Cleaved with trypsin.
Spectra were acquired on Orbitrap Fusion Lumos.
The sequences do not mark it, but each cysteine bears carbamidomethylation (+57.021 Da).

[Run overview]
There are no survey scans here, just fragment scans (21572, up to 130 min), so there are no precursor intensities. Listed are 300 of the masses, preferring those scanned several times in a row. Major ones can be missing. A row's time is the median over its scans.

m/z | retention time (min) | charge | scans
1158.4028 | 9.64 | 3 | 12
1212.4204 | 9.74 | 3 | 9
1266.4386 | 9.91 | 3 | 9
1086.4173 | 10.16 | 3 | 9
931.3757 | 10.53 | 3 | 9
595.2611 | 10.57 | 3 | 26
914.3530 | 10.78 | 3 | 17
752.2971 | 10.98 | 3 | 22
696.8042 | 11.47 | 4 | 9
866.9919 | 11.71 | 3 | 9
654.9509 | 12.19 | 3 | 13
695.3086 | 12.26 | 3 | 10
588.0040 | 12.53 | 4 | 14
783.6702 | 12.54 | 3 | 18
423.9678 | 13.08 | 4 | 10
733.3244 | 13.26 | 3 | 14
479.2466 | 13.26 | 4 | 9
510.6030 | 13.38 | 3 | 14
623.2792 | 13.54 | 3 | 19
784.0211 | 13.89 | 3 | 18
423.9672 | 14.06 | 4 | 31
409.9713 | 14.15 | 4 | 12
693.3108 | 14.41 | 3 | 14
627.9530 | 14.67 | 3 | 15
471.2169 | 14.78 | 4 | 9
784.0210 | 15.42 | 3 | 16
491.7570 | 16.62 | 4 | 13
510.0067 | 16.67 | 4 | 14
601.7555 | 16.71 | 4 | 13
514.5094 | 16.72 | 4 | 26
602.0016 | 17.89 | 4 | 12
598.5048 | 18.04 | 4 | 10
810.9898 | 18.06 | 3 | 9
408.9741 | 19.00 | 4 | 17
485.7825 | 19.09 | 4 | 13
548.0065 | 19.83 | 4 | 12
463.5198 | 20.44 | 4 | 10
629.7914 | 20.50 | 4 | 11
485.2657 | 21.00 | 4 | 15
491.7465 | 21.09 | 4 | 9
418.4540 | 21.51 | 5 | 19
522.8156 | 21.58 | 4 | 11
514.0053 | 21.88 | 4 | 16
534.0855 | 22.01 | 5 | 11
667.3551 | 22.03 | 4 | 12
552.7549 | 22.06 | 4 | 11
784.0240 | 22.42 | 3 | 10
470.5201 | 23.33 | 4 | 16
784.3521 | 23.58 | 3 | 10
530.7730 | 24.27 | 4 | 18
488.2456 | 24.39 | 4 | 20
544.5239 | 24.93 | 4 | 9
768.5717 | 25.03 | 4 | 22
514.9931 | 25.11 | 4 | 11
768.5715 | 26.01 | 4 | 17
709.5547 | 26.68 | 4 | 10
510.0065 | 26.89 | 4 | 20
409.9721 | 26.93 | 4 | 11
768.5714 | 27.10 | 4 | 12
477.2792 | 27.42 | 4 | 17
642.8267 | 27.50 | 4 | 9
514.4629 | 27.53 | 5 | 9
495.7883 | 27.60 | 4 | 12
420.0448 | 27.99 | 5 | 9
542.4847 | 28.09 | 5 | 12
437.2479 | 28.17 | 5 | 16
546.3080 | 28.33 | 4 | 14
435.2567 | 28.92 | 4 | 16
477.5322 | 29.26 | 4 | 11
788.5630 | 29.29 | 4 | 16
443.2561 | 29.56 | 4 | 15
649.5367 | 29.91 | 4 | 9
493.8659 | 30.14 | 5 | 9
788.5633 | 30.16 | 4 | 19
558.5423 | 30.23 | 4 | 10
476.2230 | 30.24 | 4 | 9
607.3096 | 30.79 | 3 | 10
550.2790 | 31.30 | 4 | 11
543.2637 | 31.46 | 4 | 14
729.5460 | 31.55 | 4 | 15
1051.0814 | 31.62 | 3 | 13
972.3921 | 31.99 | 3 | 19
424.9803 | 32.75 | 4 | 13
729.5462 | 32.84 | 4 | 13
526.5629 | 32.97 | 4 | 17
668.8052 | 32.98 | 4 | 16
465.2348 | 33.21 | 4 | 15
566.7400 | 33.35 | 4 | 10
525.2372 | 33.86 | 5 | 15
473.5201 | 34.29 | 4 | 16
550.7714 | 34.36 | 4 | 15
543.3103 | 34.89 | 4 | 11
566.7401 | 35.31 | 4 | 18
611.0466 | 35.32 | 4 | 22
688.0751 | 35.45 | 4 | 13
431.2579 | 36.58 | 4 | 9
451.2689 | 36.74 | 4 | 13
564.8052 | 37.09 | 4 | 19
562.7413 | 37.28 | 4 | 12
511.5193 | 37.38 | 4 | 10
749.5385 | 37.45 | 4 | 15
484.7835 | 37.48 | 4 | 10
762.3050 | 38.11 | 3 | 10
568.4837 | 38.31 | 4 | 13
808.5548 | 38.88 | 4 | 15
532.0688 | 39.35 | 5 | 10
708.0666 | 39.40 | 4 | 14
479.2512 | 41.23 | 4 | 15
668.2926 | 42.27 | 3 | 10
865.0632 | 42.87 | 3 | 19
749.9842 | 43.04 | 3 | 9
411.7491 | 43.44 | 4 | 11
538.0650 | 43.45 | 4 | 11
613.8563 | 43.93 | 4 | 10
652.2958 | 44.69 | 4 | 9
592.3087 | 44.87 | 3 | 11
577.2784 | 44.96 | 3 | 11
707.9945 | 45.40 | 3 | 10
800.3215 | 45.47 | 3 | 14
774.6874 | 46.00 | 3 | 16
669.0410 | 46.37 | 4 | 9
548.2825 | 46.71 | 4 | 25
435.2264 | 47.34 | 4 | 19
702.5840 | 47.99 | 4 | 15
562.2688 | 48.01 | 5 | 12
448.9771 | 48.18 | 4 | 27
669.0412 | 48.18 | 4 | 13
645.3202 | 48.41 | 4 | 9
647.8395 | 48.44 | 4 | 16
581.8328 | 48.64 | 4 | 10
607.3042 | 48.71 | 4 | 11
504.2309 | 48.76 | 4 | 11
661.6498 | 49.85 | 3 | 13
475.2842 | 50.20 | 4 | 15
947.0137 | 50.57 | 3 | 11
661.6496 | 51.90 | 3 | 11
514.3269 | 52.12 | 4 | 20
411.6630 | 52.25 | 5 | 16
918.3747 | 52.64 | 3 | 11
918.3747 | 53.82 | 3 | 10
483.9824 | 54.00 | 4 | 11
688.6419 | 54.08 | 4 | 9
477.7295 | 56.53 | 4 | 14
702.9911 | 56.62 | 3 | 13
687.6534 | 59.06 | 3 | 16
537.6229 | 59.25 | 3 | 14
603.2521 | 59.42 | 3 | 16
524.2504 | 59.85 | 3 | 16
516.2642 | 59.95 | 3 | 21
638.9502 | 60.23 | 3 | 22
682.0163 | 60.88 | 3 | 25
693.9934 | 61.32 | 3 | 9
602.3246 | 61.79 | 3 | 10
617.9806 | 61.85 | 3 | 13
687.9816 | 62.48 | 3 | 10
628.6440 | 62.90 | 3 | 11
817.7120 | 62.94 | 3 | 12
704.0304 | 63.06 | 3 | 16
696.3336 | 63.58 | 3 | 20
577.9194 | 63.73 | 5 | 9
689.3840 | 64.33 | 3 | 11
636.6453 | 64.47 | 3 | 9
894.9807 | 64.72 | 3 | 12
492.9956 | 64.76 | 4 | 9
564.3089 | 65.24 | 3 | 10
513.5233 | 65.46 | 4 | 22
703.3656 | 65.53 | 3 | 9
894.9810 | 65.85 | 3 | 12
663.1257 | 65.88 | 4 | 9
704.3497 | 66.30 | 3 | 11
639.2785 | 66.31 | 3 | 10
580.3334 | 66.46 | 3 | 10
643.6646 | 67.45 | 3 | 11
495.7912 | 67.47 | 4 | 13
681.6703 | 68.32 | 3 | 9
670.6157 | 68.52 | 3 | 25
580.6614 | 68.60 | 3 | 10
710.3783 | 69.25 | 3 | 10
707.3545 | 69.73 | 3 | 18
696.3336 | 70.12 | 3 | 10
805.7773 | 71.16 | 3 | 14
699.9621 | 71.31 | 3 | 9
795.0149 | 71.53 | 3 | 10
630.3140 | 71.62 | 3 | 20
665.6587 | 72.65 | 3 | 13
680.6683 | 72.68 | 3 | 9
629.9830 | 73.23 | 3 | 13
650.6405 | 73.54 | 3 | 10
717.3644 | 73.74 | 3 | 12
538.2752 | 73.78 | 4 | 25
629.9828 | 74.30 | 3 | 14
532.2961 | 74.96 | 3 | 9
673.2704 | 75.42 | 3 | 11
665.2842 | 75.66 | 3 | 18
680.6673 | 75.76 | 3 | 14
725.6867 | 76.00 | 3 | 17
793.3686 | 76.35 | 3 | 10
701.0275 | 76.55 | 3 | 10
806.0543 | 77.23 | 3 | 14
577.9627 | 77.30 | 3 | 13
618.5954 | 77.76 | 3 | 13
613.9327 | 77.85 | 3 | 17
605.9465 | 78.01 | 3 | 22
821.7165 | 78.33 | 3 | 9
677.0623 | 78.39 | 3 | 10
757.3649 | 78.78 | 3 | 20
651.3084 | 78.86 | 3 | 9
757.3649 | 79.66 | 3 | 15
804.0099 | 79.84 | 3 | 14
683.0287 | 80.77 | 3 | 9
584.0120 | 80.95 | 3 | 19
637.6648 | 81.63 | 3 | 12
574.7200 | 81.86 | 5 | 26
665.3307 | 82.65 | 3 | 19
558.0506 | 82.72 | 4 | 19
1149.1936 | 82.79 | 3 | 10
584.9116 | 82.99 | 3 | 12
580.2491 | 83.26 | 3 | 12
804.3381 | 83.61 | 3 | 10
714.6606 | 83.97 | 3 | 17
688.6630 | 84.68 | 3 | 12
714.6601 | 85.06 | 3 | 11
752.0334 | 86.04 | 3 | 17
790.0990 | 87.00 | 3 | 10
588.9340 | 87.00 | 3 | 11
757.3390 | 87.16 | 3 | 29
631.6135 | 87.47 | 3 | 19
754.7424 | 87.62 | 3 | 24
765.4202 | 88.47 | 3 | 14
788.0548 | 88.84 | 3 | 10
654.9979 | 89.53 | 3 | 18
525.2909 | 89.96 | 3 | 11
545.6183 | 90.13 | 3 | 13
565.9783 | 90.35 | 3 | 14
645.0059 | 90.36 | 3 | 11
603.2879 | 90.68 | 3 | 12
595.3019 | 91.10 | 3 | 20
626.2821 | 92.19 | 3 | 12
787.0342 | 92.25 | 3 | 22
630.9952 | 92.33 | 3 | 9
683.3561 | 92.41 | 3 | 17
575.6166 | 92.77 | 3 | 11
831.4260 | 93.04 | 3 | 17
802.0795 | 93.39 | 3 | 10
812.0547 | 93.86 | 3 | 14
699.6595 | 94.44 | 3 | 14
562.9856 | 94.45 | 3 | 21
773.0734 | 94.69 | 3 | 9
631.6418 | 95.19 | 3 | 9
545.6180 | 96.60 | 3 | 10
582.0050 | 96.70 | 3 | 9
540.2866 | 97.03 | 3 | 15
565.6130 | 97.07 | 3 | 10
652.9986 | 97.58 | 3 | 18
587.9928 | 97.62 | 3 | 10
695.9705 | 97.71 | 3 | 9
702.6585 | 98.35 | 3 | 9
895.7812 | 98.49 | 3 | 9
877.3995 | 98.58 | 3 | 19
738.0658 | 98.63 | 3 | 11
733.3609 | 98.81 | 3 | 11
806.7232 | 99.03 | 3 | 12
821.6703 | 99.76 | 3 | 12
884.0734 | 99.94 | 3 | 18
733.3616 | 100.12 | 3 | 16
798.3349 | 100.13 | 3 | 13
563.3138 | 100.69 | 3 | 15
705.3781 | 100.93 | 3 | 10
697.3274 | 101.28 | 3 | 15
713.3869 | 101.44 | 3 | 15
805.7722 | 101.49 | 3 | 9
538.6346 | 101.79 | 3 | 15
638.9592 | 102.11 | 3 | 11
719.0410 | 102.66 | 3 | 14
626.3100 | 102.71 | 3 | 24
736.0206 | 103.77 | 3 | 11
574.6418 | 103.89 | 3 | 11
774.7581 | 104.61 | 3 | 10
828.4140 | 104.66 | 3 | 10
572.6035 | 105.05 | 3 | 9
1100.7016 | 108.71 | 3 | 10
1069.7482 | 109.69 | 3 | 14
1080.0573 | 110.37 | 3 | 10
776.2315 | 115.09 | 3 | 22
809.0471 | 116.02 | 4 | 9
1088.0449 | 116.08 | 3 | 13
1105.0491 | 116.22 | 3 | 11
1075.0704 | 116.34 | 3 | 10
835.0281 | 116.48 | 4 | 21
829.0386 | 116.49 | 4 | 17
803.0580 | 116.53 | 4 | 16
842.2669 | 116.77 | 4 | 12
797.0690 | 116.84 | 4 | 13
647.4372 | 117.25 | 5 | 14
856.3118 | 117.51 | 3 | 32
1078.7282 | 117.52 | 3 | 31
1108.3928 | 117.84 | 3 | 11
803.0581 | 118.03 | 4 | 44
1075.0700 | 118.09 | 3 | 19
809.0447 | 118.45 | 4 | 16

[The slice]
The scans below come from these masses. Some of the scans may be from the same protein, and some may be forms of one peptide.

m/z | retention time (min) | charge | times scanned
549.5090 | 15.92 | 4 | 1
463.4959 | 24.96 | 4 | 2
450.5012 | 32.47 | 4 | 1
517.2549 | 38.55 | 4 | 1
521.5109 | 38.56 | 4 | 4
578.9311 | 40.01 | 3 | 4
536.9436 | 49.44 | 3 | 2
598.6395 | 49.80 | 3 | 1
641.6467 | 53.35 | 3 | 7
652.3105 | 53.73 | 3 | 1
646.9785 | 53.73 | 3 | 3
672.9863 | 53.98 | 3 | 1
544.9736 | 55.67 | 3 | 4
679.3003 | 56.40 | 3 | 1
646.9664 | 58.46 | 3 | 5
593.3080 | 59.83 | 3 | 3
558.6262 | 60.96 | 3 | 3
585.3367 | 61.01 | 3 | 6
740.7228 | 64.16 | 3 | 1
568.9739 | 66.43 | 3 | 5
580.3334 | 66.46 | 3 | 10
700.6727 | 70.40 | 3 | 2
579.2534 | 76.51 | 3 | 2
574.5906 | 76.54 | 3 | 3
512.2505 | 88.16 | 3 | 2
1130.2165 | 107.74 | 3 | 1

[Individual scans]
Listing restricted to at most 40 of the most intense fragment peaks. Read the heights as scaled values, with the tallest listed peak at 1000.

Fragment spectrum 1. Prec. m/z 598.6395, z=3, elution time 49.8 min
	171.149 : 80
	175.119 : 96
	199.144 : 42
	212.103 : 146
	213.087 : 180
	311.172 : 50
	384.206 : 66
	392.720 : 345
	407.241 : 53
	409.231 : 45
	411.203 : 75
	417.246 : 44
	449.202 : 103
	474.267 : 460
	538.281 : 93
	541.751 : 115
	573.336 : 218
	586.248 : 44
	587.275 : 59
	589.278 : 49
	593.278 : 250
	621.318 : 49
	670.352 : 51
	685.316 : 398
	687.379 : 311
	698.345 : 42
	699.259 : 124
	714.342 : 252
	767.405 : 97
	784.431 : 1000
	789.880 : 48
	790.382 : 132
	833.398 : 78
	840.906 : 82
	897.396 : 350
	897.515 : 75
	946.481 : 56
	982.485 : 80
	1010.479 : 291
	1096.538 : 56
Identified fragments:
175.119,y1
417.246,y3
474.267,y4
573.336,y5
687.379,y6
784.431,y7
392.720,y7(2+)
897.515,y8
199.144,b2
407.241,b4
538.281,b5
685.316,b6
897.396,b8
449.202,b8(2+)
1010.479,b9
670.352,y6-NH3
767.405,y7-NH3
384.206,y7-NH3(2+)
789.880,y14-NH3(2+)
621.318,b6-CH4SO
833.398,b8-CH4SO
946.481,b9-CH4SO
171.149,a2
982.485,a9
212.103,int PN
213.087,int PD
311.172,int PNV
Peptide: VVAHMM[+15.9949]PDLPNVGLER - 0.95

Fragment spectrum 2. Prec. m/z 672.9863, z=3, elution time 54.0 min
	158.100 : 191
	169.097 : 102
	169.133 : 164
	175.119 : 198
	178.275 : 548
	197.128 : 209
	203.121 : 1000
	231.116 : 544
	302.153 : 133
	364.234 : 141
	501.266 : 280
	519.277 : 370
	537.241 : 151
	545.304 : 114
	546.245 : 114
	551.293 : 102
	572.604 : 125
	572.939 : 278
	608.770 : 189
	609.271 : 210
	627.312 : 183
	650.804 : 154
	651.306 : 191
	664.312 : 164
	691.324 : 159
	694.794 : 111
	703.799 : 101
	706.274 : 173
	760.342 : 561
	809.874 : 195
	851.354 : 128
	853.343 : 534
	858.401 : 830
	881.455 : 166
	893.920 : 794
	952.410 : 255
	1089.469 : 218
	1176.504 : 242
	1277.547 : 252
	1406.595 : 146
Identified fragments:
175.119,y1
546.245,y4
706.274,y5
853.343,y6
952.410,y7
1089.469,y8
1176.504,y9
1277.547,y10
1406.595,y11
703.799,y11(2+)
760.342,y12(2+)
809.874,y13(2+)
858.401,y14(2+)
572.604,y14(3+)
893.920,y15(2+)
231.116,b2
302.153,b3
694.794,y11-H2O(2+)
203.121,a2
169.097,int AP
169.133,int PV-CO
197.128,int PV
Peptide: MVAPVLETSHVFCCPNR - 0.99

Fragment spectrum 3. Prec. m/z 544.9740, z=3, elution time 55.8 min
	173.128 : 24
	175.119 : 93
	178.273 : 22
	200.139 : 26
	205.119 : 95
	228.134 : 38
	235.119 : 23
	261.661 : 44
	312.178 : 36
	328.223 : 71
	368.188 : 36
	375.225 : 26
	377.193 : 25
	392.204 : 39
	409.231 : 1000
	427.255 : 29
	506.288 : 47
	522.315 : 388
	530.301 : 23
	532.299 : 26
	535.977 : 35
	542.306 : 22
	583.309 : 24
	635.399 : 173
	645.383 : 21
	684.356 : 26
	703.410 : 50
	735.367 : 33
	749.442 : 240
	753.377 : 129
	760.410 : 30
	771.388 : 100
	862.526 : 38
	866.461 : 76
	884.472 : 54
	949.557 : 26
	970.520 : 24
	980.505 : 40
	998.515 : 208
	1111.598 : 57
Identified fragments:
175.119,y1
522.315,y4
261.661,y4(2+)
635.399,y5
749.442,y6
375.225,y6(2+)
862.526,y7
427.255,int EAIL
Peptide: SCIPEAILNLPHLR - 0.65

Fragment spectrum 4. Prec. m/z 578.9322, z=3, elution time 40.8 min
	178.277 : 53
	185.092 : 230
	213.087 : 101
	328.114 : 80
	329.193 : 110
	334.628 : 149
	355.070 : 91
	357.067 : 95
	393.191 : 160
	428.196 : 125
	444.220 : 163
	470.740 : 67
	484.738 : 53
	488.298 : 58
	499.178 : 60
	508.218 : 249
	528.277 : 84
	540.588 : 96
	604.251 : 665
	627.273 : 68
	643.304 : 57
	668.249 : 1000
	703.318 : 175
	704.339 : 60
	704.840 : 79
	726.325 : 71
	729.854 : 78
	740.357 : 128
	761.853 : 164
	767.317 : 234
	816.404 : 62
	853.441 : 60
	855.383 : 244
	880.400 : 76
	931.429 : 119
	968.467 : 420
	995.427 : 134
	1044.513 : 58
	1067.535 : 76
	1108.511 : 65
Identified fragments:
393.191,y3
508.218,y4
668.249,y5
334.628,y5(2+)
767.317,y6
880.400,y7
995.427,y8
1108.511,y9
704.339,y12(2+)
761.853,y13(2+)
540.588,y14(3+)
213.087,b2
328.114,b3
499.178,b5
627.273,b6
740.357,b7
855.383,b8
428.196,b8(2+)
968.467,b9
484.738,b9(2+)
1067.535,b10
329.193,y3-CH4SO
444.220,y4-CH4SO
604.251,y5-CH4SO
703.318,y6-CH4SO
816.404,y7-CH4SO
931.429,y8-CH4SO
1044.513,y9-CH4SO
729.854,y13-CH4SO(2+)
185.092,a2
704.840,y12(2+) M+1
Peptide: DPDGNKIDLVCDAM[+15.9949]R - 0.99

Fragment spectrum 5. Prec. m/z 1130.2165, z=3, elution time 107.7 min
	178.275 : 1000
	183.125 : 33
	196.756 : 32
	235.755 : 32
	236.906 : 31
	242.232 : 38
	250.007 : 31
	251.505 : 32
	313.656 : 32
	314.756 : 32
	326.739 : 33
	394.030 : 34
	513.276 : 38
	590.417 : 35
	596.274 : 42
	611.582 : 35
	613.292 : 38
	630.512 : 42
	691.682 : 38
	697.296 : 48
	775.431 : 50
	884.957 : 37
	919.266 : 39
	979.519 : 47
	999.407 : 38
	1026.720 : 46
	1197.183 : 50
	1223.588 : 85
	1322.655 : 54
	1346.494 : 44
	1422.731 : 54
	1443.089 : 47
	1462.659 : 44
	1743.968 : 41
Identified fragments:
775.431,y7
979.519,y9
1223.588,y11
1322.655,y12
613.292,b6
Peptide: NAQGEIEIQVGDEVDVALDAVEDGFGETLLSR - 0.60

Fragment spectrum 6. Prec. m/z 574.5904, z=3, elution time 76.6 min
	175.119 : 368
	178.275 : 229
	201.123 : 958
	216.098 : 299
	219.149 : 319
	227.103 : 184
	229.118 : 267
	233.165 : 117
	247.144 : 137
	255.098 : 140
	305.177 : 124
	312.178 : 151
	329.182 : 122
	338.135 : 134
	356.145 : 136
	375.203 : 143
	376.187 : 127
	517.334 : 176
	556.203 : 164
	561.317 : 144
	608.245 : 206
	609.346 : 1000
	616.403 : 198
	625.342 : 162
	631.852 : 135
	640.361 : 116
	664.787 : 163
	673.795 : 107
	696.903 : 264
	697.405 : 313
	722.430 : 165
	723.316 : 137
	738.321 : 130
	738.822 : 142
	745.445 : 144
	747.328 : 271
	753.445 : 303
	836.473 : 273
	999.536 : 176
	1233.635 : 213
Identified fragments:
175.119,y1
561.317,y4
673.795,y11(2+)
747.328,y12(2+)
229.118,b2
376.187,b3
608.245,y10-H2O(2+)
664.787,y11-H2O(2+)
738.321,y12-H2O(2+)
201.123,a2
738.822,y12-H2O(2+) M+1
Peptide: DLFLASCSQDCLIR + an aluminium ion in place of three protons (+23.958 Da) (site open) - 0.40

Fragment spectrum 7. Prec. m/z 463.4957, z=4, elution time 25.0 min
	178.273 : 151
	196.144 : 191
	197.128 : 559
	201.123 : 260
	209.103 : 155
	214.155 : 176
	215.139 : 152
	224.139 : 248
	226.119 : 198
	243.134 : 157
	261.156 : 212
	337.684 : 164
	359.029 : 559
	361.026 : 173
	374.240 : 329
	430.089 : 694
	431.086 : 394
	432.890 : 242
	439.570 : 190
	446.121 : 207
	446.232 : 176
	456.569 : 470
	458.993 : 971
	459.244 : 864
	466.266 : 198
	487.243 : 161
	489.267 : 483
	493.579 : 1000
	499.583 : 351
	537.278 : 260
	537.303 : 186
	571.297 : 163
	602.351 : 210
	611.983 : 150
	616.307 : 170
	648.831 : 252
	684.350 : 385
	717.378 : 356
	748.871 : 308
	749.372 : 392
Identified fragments:
261.156,y2
374.240,y3
489.267,y4
602.351,y5
717.378,y6
648.831,y11(2+)
432.890,y11(3+)
684.350,y12(2+)
456.569,y12(3+)
748.871,y13(2+)
499.583,y13(3+)
537.278,y14(3+)
571.297,y10-H2O(2+)
224.139,b2-H2O
466.266,b4-H2O
537.303,b5-H2O
337.684,b6-H2O(2+)
616.307,b11-H2O(2+)
214.155,a2
458.993,prec-H2O(4+)
459.244,prec-NH3(4+)
209.103,int AH
215.139,int IE-CO
243.134,int IE
749.372,y13(2+) M+1
Peptide: QLIEAHEQGKDIDLNK - 0.99

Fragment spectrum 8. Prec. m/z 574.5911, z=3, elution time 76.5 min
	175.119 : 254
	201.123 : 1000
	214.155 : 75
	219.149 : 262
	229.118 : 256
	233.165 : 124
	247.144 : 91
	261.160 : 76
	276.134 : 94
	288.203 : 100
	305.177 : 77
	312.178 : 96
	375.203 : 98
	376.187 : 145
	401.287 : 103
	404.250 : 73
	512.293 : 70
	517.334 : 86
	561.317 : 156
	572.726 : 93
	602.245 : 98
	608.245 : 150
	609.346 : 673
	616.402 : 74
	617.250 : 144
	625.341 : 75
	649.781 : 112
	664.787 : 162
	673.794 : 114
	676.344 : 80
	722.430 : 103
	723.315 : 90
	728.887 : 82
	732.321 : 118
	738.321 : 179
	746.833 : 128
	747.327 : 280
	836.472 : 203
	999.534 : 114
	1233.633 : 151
Identified fragments:
175.119,y1
288.203,y2
401.287,y3
561.317,y4
617.250,y10(2+)
673.794,y11(2+)
747.327,y12(2+)
229.118,b2
376.187,b3
572.726,y9-H2O(2+)
608.245,y10-H2O(2+)
664.787,y11-H2O(2+)
738.321,y12-H2O(2+)
201.123,a2
233.165,int LF-CO
261.160,int LF
Peptide: DLFLASCSQDCLIR, carrying an aluminium ion in place of three protons (+23.958 Da) at an undetermined site - 0.90

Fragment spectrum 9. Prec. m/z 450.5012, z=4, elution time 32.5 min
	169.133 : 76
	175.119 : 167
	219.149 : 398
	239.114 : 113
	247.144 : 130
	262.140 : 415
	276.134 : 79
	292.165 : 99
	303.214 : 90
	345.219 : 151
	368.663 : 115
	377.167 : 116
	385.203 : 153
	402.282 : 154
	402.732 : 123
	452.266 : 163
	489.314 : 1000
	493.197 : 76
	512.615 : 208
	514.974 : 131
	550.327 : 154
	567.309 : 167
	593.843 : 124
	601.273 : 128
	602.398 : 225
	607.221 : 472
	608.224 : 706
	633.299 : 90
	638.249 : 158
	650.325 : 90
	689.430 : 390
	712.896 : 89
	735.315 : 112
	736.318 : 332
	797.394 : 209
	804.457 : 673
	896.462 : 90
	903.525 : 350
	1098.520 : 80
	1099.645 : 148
Identified fragments: none
Peptide: no reliable match

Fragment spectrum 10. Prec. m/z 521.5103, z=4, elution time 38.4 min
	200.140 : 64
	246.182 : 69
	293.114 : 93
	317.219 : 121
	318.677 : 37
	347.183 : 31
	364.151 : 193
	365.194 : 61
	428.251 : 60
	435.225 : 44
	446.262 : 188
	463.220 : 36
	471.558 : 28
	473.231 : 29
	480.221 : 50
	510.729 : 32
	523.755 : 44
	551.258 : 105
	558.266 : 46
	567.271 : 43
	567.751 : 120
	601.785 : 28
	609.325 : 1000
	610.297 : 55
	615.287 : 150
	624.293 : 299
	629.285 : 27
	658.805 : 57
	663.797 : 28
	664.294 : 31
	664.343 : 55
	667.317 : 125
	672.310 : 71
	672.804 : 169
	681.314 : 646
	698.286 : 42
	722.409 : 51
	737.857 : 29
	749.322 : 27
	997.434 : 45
Identified fragments:
246.182,y2
317.219,y3
446.262,y4
609.325,y5
722.409,y6
365.194,b3
480.221,b4
551.258,b5
664.343,b6
473.231,b9(2+)
523.755,b10(2+)
567.271,b11(2+)
624.293,b12(2+)
681.314,b13(2+)
737.857,b14(2+)
428.251,y4-H2O
347.183,b3-H2O
558.266,b11-H2O(2+)
615.287,b12-H2O(2+)
672.310,b13-H2O(2+)
672.804,b13-NH3(2+)
200.140,a2
293.114,int YE
364.151,int YEA
463.220,int YEAV
Peptide: NLHDALSGHTSNNIYEAVK - 0.99

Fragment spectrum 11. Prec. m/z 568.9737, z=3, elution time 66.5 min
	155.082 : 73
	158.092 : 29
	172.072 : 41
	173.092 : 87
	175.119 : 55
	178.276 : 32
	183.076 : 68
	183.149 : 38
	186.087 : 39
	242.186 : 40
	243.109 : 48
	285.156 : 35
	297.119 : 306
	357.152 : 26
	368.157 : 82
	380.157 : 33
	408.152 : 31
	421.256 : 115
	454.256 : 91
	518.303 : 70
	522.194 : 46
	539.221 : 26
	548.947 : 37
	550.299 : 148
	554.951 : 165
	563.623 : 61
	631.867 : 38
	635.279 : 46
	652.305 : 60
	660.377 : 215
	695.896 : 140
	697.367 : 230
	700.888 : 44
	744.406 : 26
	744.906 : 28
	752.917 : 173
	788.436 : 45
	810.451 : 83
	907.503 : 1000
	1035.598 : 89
Identified fragments:
175.119,y1
421.256,y3
550.299,y4
697.367,y5
810.451,y6
907.503,y7
454.256,y7(2+)
1035.598,y8
518.303,y8(2+)
631.867,y10(2+)
660.377,y11(2+)
695.896,y12(2+)
752.917,y13(2+)
788.436,y14(2+)
158.092,y1-NH3
744.406,y13-NH3(2+)
183.076,b2-H2O
297.119,b3-H2O
368.157,b4-H2O
539.221,b6-H2O
652.305,b7-H2O
173.092,a2
172.072,int GN
186.087,int AN
242.186,int LK
243.109,int NAG
285.156,int GNL
357.152,int NAGN
744.906,y13-NH3(2+) M+1
Peptide: EANAGNLKPLFEFVR - 0.99

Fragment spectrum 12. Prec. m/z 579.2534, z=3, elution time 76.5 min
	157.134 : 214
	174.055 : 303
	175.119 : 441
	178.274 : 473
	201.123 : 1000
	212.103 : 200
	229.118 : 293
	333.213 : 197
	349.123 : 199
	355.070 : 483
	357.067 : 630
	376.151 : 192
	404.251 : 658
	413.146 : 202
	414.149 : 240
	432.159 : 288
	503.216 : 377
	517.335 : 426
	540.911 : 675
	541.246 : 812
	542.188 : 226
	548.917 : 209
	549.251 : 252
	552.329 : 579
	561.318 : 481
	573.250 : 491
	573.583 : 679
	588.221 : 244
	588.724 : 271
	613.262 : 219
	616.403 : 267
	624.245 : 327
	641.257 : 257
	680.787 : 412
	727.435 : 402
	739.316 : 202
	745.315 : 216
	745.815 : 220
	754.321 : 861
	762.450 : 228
Identified fragments:
175.119,y1
561.318,y4
588.724,y9(2+)
624.245,y10(2+)
680.787,y11(2+)
754.321,y12(2+)
503.216,y12(3+)
540.911,y13(3+)
229.118,b2
745.315,y12-H2O(2+)
201.123,a2
573.250,prec-H2O(3+)
573.583,prec-NH3(3+)
541.246,y13(3+) M+1
745.815,y12-H2O(2+) M+1
Peptide: DLFLASCSQDCLIR with a calcium ion in place of two protons (+37.947 Da) (unlocalised) - 0.40

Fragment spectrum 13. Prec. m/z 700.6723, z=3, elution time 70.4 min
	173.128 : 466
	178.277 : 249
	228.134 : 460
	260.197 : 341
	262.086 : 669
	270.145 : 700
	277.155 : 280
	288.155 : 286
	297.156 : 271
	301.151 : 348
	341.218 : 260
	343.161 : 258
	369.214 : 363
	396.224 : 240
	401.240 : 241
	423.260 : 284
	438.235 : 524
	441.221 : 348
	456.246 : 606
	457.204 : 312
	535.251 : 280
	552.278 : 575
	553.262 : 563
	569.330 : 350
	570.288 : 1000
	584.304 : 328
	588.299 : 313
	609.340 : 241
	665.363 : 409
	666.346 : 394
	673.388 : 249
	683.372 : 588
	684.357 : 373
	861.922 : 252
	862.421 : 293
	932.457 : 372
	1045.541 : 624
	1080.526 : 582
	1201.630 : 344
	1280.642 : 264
Identified fragments:
260.197,y2
423.260,y3
609.340,y4
1080.526,y8
1280.642,y10
262.086,b2
861.922,y13-NH3(2+)
862.421,y13-NH3(2+) M+1
Peptide: TCVQLW[+31.9898]TVGNYHWYLK - 0.35

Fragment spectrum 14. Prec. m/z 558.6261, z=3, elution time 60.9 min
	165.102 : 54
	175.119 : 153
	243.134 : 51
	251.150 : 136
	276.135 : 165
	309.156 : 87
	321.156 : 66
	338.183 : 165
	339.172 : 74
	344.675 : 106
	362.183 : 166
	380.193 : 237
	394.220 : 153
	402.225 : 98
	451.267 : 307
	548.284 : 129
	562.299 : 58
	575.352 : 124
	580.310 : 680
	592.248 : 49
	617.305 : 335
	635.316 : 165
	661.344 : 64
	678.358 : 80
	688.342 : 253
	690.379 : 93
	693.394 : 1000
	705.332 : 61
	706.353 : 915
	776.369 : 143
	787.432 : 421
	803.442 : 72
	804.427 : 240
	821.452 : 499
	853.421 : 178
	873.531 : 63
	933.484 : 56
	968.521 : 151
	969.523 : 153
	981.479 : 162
Identified fragments:
175.119,y1
617.305,y6
309.156,y6(2+)
688.342,y7
344.675,y7(2+)
243.134,b2
339.172,b3-H2O
Peptide: LENMRKNVAGDGVNR picked at isotope +1 - 0.35

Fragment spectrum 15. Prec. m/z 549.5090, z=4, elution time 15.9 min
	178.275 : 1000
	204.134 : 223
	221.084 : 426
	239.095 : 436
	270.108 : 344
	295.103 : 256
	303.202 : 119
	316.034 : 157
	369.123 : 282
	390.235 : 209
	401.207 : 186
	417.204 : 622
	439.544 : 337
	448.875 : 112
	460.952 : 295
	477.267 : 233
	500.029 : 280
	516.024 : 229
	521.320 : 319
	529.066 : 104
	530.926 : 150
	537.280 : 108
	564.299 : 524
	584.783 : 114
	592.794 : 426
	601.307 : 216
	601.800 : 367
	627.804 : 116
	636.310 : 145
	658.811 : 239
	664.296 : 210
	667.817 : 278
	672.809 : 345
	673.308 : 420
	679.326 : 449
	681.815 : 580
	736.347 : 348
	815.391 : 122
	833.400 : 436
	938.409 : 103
Identified fragments:
204.134,y2
303.202,y3
390.235,y4
477.267,y5
564.299,y6
679.326,y7
736.347,y8
833.400,y9
417.204,y9(2+)
601.800,b11(2+)
681.815,b12(2+)
815.391,y9-H2O
592.794,b11-H2O(2+)
672.809,b12-H2O(2+)
673.308,b12-NH3(2+)
938.409,b18-NH3(2+)
270.108,int PGD
Peptide: QVLHAVSHQDSCPGDSSSVGK - 0.90

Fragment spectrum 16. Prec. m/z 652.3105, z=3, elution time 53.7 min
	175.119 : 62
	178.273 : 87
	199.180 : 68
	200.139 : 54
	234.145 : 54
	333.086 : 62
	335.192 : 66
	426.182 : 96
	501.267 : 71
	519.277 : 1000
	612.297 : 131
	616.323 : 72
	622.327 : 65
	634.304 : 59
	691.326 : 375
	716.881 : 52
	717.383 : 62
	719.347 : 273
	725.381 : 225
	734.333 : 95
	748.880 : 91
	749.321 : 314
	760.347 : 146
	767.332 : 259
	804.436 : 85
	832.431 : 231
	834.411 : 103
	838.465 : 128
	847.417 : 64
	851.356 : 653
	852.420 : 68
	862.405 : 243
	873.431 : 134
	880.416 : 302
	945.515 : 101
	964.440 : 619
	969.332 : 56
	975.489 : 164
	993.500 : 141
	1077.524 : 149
Identified fragments: none
Peptide: no peptide assigned

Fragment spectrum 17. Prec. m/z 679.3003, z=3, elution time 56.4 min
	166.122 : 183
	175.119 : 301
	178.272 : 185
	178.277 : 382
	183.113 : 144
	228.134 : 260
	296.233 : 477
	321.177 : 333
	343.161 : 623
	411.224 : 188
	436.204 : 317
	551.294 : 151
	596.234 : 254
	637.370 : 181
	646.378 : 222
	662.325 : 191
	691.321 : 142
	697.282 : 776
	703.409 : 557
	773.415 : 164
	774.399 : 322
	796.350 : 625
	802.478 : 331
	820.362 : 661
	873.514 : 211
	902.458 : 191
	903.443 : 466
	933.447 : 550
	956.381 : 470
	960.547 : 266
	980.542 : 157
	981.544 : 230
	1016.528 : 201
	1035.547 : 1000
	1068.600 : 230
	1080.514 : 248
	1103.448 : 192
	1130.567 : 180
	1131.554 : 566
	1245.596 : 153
Identified fragments:
321.177,y3
436.204,y4
596.234,y5
697.282,y6
796.350,y7
956.381,y8
1103.448,y9
691.321,b6
820.362,b7
933.447,b8
1080.514,b9
Peptide: LYGHGYEIFCVTCN[+0.9840]SSK - 0.99

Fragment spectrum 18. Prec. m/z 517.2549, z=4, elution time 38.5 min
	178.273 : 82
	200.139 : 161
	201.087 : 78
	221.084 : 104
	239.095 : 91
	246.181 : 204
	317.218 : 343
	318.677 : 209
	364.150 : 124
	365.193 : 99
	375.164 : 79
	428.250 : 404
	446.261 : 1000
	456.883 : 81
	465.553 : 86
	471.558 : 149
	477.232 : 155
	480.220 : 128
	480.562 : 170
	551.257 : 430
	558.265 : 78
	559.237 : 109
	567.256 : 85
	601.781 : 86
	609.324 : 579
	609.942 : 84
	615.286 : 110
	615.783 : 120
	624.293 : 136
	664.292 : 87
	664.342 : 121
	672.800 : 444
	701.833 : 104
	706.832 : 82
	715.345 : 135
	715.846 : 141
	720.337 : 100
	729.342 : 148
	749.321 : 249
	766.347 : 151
Compared with scan 10, the neutral mass is about 17.02 Da lighter. The peaks in common include that scan's b4, b5, b6, b12(2+), y2, y3, y4 and y5. Moved by the same mass, divided by the ion's charge: scan 10's b13(2+) to 672.800, b14(2+) to 729.342.
Identified fragments:
246.181,y2
317.218,y3
446.261,y4
609.324,y5
701.833,y13(2+)
365.193,b3
480.220,b4
551.257,b5
664.342,b6
624.293,b12(2+)
672.800,b13(2+)
729.342,b14(2+)
428.250,y4-H2O
558.265,b11-H2O(2+)
615.286,b12-H2O(2+)
615.783,b12-NH3(2+)
664.292,b13-NH3(2+)
720.337,b14-H2O(2+)
200.139,a2
201.087,int EA
364.150,int YEA
477.232,int IYEA
Peptide: NLHDALSGHTSNN[-17.0265]IYEAVK - 0.50; or NLHDALSGHTSN[-17.0265]NIYEAVK - 0.20
Positional isomers that this scan does not fully resolve.

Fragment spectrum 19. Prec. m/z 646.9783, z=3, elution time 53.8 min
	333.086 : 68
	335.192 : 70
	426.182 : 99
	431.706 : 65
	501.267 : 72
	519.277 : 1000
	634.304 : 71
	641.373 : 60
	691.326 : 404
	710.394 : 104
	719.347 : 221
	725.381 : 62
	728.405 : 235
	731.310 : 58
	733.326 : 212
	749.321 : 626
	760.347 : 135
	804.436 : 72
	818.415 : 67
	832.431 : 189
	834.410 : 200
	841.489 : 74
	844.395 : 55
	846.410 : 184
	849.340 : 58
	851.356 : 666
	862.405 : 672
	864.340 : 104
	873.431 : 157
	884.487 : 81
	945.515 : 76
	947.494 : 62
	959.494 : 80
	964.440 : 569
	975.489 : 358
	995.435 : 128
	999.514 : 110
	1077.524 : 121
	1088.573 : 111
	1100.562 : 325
Identified fragments: none
Peptide: unknown

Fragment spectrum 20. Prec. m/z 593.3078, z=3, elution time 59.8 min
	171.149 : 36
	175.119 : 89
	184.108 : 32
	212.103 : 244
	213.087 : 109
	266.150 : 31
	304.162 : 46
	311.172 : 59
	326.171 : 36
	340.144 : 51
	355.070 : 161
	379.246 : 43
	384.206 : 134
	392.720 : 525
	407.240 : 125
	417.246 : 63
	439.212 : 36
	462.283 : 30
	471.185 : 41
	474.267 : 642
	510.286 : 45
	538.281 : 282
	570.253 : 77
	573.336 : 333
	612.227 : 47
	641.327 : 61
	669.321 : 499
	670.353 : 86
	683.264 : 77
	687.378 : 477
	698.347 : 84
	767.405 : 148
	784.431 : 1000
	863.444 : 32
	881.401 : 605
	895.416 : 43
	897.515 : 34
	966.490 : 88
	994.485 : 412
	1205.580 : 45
Compared with scan 1, the neutral mass is about 16.00 Da lighter. Shared peaks include scan 1's y1, y3, y4, y5, y6, y7, y7(2+) and y8. Moved by the same mass: that scan's b6 to 669.321, b8 to 881.401, b9 to 994.485.
Identified fragments:
175.119,y1
304.162,y2
417.246,y3
474.267,y4
573.336,y5
687.378,y6
784.431,y7
392.720,y7(2+)
897.515,y8
407.240,b4
538.281,b5
669.321,b6
881.401,b8
994.485,b9
1205.580,b11
670.353,y6-NH3
767.405,y7-NH3
384.206,y7-NH3(2+)
171.149,a2
379.246,a4
510.286,a5
641.327,a6
966.490,a9
184.108,int PN-CO
212.103,int PN
213.087,int PD
311.172,int PNV
326.171,int PDL
340.144,int AHM
439.212,int VAHM
471.185,int AHMM
Peptide: VVAHMMPDLPNVGLER - 0.99

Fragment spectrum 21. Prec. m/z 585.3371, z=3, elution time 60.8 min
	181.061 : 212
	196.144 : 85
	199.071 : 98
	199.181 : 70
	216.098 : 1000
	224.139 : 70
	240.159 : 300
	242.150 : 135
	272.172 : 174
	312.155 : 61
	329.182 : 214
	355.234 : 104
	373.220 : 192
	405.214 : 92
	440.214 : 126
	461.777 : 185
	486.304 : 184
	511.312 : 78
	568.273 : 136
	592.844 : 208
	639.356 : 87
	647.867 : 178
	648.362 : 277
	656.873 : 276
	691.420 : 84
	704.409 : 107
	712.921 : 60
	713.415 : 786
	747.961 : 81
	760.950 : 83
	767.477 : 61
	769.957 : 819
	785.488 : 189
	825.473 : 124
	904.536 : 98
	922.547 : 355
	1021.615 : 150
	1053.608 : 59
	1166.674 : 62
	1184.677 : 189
Identified fragments:
1184.677,y9
592.844,y9(2+)
656.873,y10(2+)
713.415,y11(2+)
769.957,y12(2+)
216.098,b2
329.182,b3
1166.674,y9-H2O
647.867,y10-H2O(2+)
648.362,y10-NH3(2+)
704.409,y11-H2O(2+)
760.950,y12-H2O(2+)
825.473,y13-NH3(2+)
199.071,b2-NH3
312.155,b3-NH3
922.547,b8-H2O
461.777,b8-H2O(2+)
242.150,int QL
355.234,int QLL
Peptide: SQLLQLRTQRP[+15.9949]LER - 0.35

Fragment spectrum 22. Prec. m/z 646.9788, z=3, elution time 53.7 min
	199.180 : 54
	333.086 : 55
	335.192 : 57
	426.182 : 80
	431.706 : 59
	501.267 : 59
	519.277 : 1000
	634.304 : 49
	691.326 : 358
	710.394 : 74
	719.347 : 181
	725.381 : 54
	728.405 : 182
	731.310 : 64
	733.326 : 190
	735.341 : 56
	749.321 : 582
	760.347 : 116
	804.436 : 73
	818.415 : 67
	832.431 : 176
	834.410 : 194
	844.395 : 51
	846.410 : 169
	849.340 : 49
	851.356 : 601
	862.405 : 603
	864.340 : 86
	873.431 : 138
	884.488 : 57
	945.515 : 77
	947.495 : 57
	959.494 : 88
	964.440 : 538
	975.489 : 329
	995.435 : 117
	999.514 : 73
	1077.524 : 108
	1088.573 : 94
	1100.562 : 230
Identified fragments:
818.415,y14(2+)
749.321,b6
862.405,b7
431.706,b7(2+)
975.489,b8
731.310,b6-H2O
844.395,b7-H2O
834.410,a7
947.495,a8
Peptide: W[+15.9949]TDKDSLLFMVEEPGR - 0.25

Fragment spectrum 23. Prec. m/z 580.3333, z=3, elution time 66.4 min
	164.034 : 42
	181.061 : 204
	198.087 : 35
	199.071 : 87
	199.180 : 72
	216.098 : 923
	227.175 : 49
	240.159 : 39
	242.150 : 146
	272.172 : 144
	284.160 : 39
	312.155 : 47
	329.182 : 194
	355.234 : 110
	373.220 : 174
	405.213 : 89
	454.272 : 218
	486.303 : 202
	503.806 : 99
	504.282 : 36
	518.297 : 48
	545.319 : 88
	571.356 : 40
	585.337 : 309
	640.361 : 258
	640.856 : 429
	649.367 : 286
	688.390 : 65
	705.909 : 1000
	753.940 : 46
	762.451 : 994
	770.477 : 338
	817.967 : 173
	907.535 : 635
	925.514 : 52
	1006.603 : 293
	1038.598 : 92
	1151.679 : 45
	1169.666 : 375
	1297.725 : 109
Identified fragments:
1169.666,y9
585.337,y9(2+)
1297.725,y10
649.367,y10(2+)
705.909,y11(2+)
762.451,y12(2+)
216.098,b2
329.182,b3
640.361,y10-H2O(2+)
640.856,y10-NH3(2+)
753.940,y12-NH3(2+)
817.967,y13-NH3(2+)
198.087,b2-H2O
199.071,b2-NH3
312.155,b3-NH3
199.180,int LL-CO
227.175,int LL
242.150,int QL
355.234,int QLL
Peptide: SQLLQLRTQ[+0.9840]RPLER - 0.55; or SQLLQLR[+0.9840]TQRPLER - 0.05
Positional isomers that this scan does not fully resolve.

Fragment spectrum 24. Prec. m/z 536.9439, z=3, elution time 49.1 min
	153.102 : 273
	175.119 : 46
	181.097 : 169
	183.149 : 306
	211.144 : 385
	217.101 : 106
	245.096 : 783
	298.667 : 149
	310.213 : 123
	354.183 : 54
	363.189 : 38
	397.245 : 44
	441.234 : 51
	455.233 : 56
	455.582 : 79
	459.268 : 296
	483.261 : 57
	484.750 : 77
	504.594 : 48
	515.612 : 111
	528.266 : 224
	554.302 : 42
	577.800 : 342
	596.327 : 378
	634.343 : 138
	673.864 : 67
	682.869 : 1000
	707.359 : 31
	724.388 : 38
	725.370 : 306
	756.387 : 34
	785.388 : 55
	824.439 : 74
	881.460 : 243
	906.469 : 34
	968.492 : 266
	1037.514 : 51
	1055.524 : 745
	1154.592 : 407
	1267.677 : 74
Identified fragments:
175.119,y1
459.268,y4
596.327,y5
298.667,y5(2+)
725.370,y6
363.189,y6(2+)
824.439,y7
881.460,y8
441.234,y8(2+)
968.492,y9
484.750,y9(2+)
1055.524,y10
528.266,y10(2+)
1154.592,y11
577.800,y11(2+)
1267.677,y12
634.343,y12(2+)
682.869,y13(2+)
455.582,y13(3+)
756.387,y14(2+)
504.594,y14(3+)
245.096,b2
455.233,b4
554.302,b5
785.388,b8
707.359,y6-H2O
354.183,y6-H2O(2+)
1037.514,y10-H2O
673.864,y13-H2O(2+)
724.388,y14-CH4SO(2+)
181.097,b2-CH4SO
217.101,a2
515.612,prec-CH4SO(3+)
183.149,int PL-CO
211.144,int PL
310.213,int PLV
397.245,int PLVS
Peptide: PM[+15.9949]PLVSSGVEHGNLR - 0.98

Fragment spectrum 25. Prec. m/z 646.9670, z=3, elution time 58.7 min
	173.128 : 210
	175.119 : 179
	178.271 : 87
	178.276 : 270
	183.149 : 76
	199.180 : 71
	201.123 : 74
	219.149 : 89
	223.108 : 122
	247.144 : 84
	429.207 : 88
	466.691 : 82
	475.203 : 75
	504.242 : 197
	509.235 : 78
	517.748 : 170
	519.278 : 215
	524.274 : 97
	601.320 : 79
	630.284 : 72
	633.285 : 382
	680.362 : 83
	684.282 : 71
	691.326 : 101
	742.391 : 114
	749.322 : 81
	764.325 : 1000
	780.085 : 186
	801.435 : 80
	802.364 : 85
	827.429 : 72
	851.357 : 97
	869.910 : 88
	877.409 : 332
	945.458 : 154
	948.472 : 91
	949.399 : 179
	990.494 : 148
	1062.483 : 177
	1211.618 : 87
Identified fragments:
175.119,y1
504.242,y4
633.285,y5
764.325,y6
877.409,y7
990.494,y8
802.364,b7
949.399,b8
475.203,b8(2+)
1062.483,b9
466.691,b8-NH3(2+)
Peptide: FQHQGFGM[+15.9949]LLMEEAER - 0.90

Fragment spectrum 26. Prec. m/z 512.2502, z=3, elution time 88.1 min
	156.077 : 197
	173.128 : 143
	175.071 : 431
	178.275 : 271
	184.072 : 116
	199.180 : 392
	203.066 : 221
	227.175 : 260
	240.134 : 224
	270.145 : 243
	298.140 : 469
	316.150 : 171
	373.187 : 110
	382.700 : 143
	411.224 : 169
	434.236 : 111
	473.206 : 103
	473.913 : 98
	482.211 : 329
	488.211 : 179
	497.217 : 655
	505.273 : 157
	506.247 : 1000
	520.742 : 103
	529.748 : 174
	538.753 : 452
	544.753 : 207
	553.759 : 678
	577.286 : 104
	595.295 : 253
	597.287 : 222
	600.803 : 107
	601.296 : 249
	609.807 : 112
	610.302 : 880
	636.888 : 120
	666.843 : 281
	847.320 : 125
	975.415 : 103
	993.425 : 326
Identified fragments:
993.425,y8
497.217,y8(2+)
553.759,y9(2+)
610.302,y10(2+)
666.843,y11(2+)
203.066,b2
316.150,b3
975.415,y8-H2O
488.211,y8-H2O(2+)
544.753,y9-H2O(2+)
601.296,y10-H2O(2+)
298.140,b3-H2O
411.224,b4-H2O
175.071,a2
506.247,prec-H2O(3+)
199.180,int LI-CO
227.175,int LI
373.187,int PFQ
Peptide: DSLILPFQFSSEK, carrying an aluminium ion in place of three protons (+23.958 Da) at an undetermined site - 0.40

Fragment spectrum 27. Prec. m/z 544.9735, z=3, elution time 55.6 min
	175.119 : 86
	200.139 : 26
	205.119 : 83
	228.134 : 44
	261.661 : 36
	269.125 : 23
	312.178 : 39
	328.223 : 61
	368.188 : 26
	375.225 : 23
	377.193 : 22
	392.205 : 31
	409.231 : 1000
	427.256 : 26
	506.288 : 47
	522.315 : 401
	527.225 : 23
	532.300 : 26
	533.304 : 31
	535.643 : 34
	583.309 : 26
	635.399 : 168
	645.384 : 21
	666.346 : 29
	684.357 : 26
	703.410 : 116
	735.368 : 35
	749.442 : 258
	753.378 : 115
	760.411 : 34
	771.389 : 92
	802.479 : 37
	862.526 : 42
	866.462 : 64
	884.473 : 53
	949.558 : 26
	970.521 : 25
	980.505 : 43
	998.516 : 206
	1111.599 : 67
Identified fragments:
175.119,y1
522.315,y4
261.661,y4(2+)
635.399,y5
749.442,y6
375.225,y6(2+)
862.526,y7
427.256,int EAIL
Peptide: SCIPEAILNLPHLR - 0.70

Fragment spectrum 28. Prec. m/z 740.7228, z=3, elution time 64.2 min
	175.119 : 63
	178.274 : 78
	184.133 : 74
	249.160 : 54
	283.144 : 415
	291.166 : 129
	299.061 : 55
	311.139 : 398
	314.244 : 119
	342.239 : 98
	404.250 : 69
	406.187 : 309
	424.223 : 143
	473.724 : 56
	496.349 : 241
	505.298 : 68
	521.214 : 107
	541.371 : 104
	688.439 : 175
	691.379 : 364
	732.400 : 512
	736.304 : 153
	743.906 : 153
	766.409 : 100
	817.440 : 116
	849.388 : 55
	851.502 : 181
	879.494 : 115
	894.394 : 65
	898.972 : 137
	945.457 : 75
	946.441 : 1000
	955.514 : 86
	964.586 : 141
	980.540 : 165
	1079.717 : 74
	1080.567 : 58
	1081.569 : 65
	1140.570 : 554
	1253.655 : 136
Identified fragments:
175.119,y1
945.457,y8
766.409,y14(2+)
980.540,y18(2+)
Peptide: MKDLSLGGVLLFPVDDKESR picked at isotope +1 - 0.45; or LRREFEYFYPLDVSISGK picked at isotope +1 - 0.10
The evidence is split between these peptides.

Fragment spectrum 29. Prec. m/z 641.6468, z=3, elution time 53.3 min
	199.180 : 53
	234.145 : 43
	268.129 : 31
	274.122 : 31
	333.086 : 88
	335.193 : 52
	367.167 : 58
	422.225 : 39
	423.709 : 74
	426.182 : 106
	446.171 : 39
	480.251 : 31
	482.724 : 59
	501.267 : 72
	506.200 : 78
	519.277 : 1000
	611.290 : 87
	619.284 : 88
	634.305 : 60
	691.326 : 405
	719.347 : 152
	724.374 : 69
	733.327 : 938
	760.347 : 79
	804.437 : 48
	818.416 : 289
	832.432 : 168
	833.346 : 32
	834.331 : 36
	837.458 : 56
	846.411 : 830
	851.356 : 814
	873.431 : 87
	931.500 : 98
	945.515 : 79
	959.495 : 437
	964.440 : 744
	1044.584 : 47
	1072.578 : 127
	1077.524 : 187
Identified fragments:
818.416,y14(2+)
733.327,b6
367.167,b6(2+)
846.411,b7
423.709,b7(2+)
959.495,b8
480.251,b8(2+)
931.500,a8
Peptide: WTDKDSLLFMVEEPGR - 0.45

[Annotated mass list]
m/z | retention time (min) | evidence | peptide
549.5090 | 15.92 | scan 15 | QVLHAVSHQDSCPGDSSSVGK
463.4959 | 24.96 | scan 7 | QLIEAHEQGKDIDLNK
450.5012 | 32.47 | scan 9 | unassigned
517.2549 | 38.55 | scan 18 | NLHDALSGHTSNN[-17.0265]IYEAVK (uncertain)
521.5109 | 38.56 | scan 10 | NLHDALSGHTSNNIYEAVK
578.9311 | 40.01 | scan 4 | DPDGNKIDLVCDAM[+15.9949]R
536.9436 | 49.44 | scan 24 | PM[+15.9949]PLVSSGVEHGNLR
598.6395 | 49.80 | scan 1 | VVAHMM[+15.9949]PDLPNVGLER
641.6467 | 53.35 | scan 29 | WTDKDSLLFMVEEPGR (only a guess)
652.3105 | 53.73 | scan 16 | unassigned
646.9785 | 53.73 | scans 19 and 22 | W[+15.9949]TDKDSLLFMVEEPGR (only a guess)
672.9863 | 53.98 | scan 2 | MVAPVLETSHVFCCPNR
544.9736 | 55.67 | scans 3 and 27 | SCIPEAILNLPHLR (uncertain)
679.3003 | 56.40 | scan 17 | LYGHGYEIFCVTCN[+0.9840]SSK
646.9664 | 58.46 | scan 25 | FQHQGFGM[+15.9949]LLMEEAER
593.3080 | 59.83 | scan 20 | VVAHMMPDLPNVGLER
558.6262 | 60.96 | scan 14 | LENMRKNVAGDGVNR picked at isotope +1 (only a guess)
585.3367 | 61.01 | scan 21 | SQLLQLRTQRP[+15.9949]LER (only a guess)
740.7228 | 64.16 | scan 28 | MKDLSLGGVLLFPVDDKESR picked at isotope +1 (only a guess)
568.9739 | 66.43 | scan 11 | EANAGNLKPLFEFVR
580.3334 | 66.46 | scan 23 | SQLLQLRTQ[+0.9840]RPLER (uncertain)
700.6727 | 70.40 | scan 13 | TCVQLW[+31.9898]TVGNYHWYLK (only a guess)
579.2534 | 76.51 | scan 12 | DLFLASCSQDCLIR and a calcium ion in place of two protons (+37.947 Da), position not fixed by the fragments (only a guess)
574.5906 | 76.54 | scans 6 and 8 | DLFLASCSQDCLIR and an aluminium ion in place of three protons (+23.958 Da), position not fixed by the fragments
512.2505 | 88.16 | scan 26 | DSLILPFQFSSEK with an aluminium ion in place of three protons (+23.958 Da) (unlocalised) (only a guess)
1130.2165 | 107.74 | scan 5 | NAQGEIEIQVGDEVDVALDAVEDGFGETLLSR (uncertain)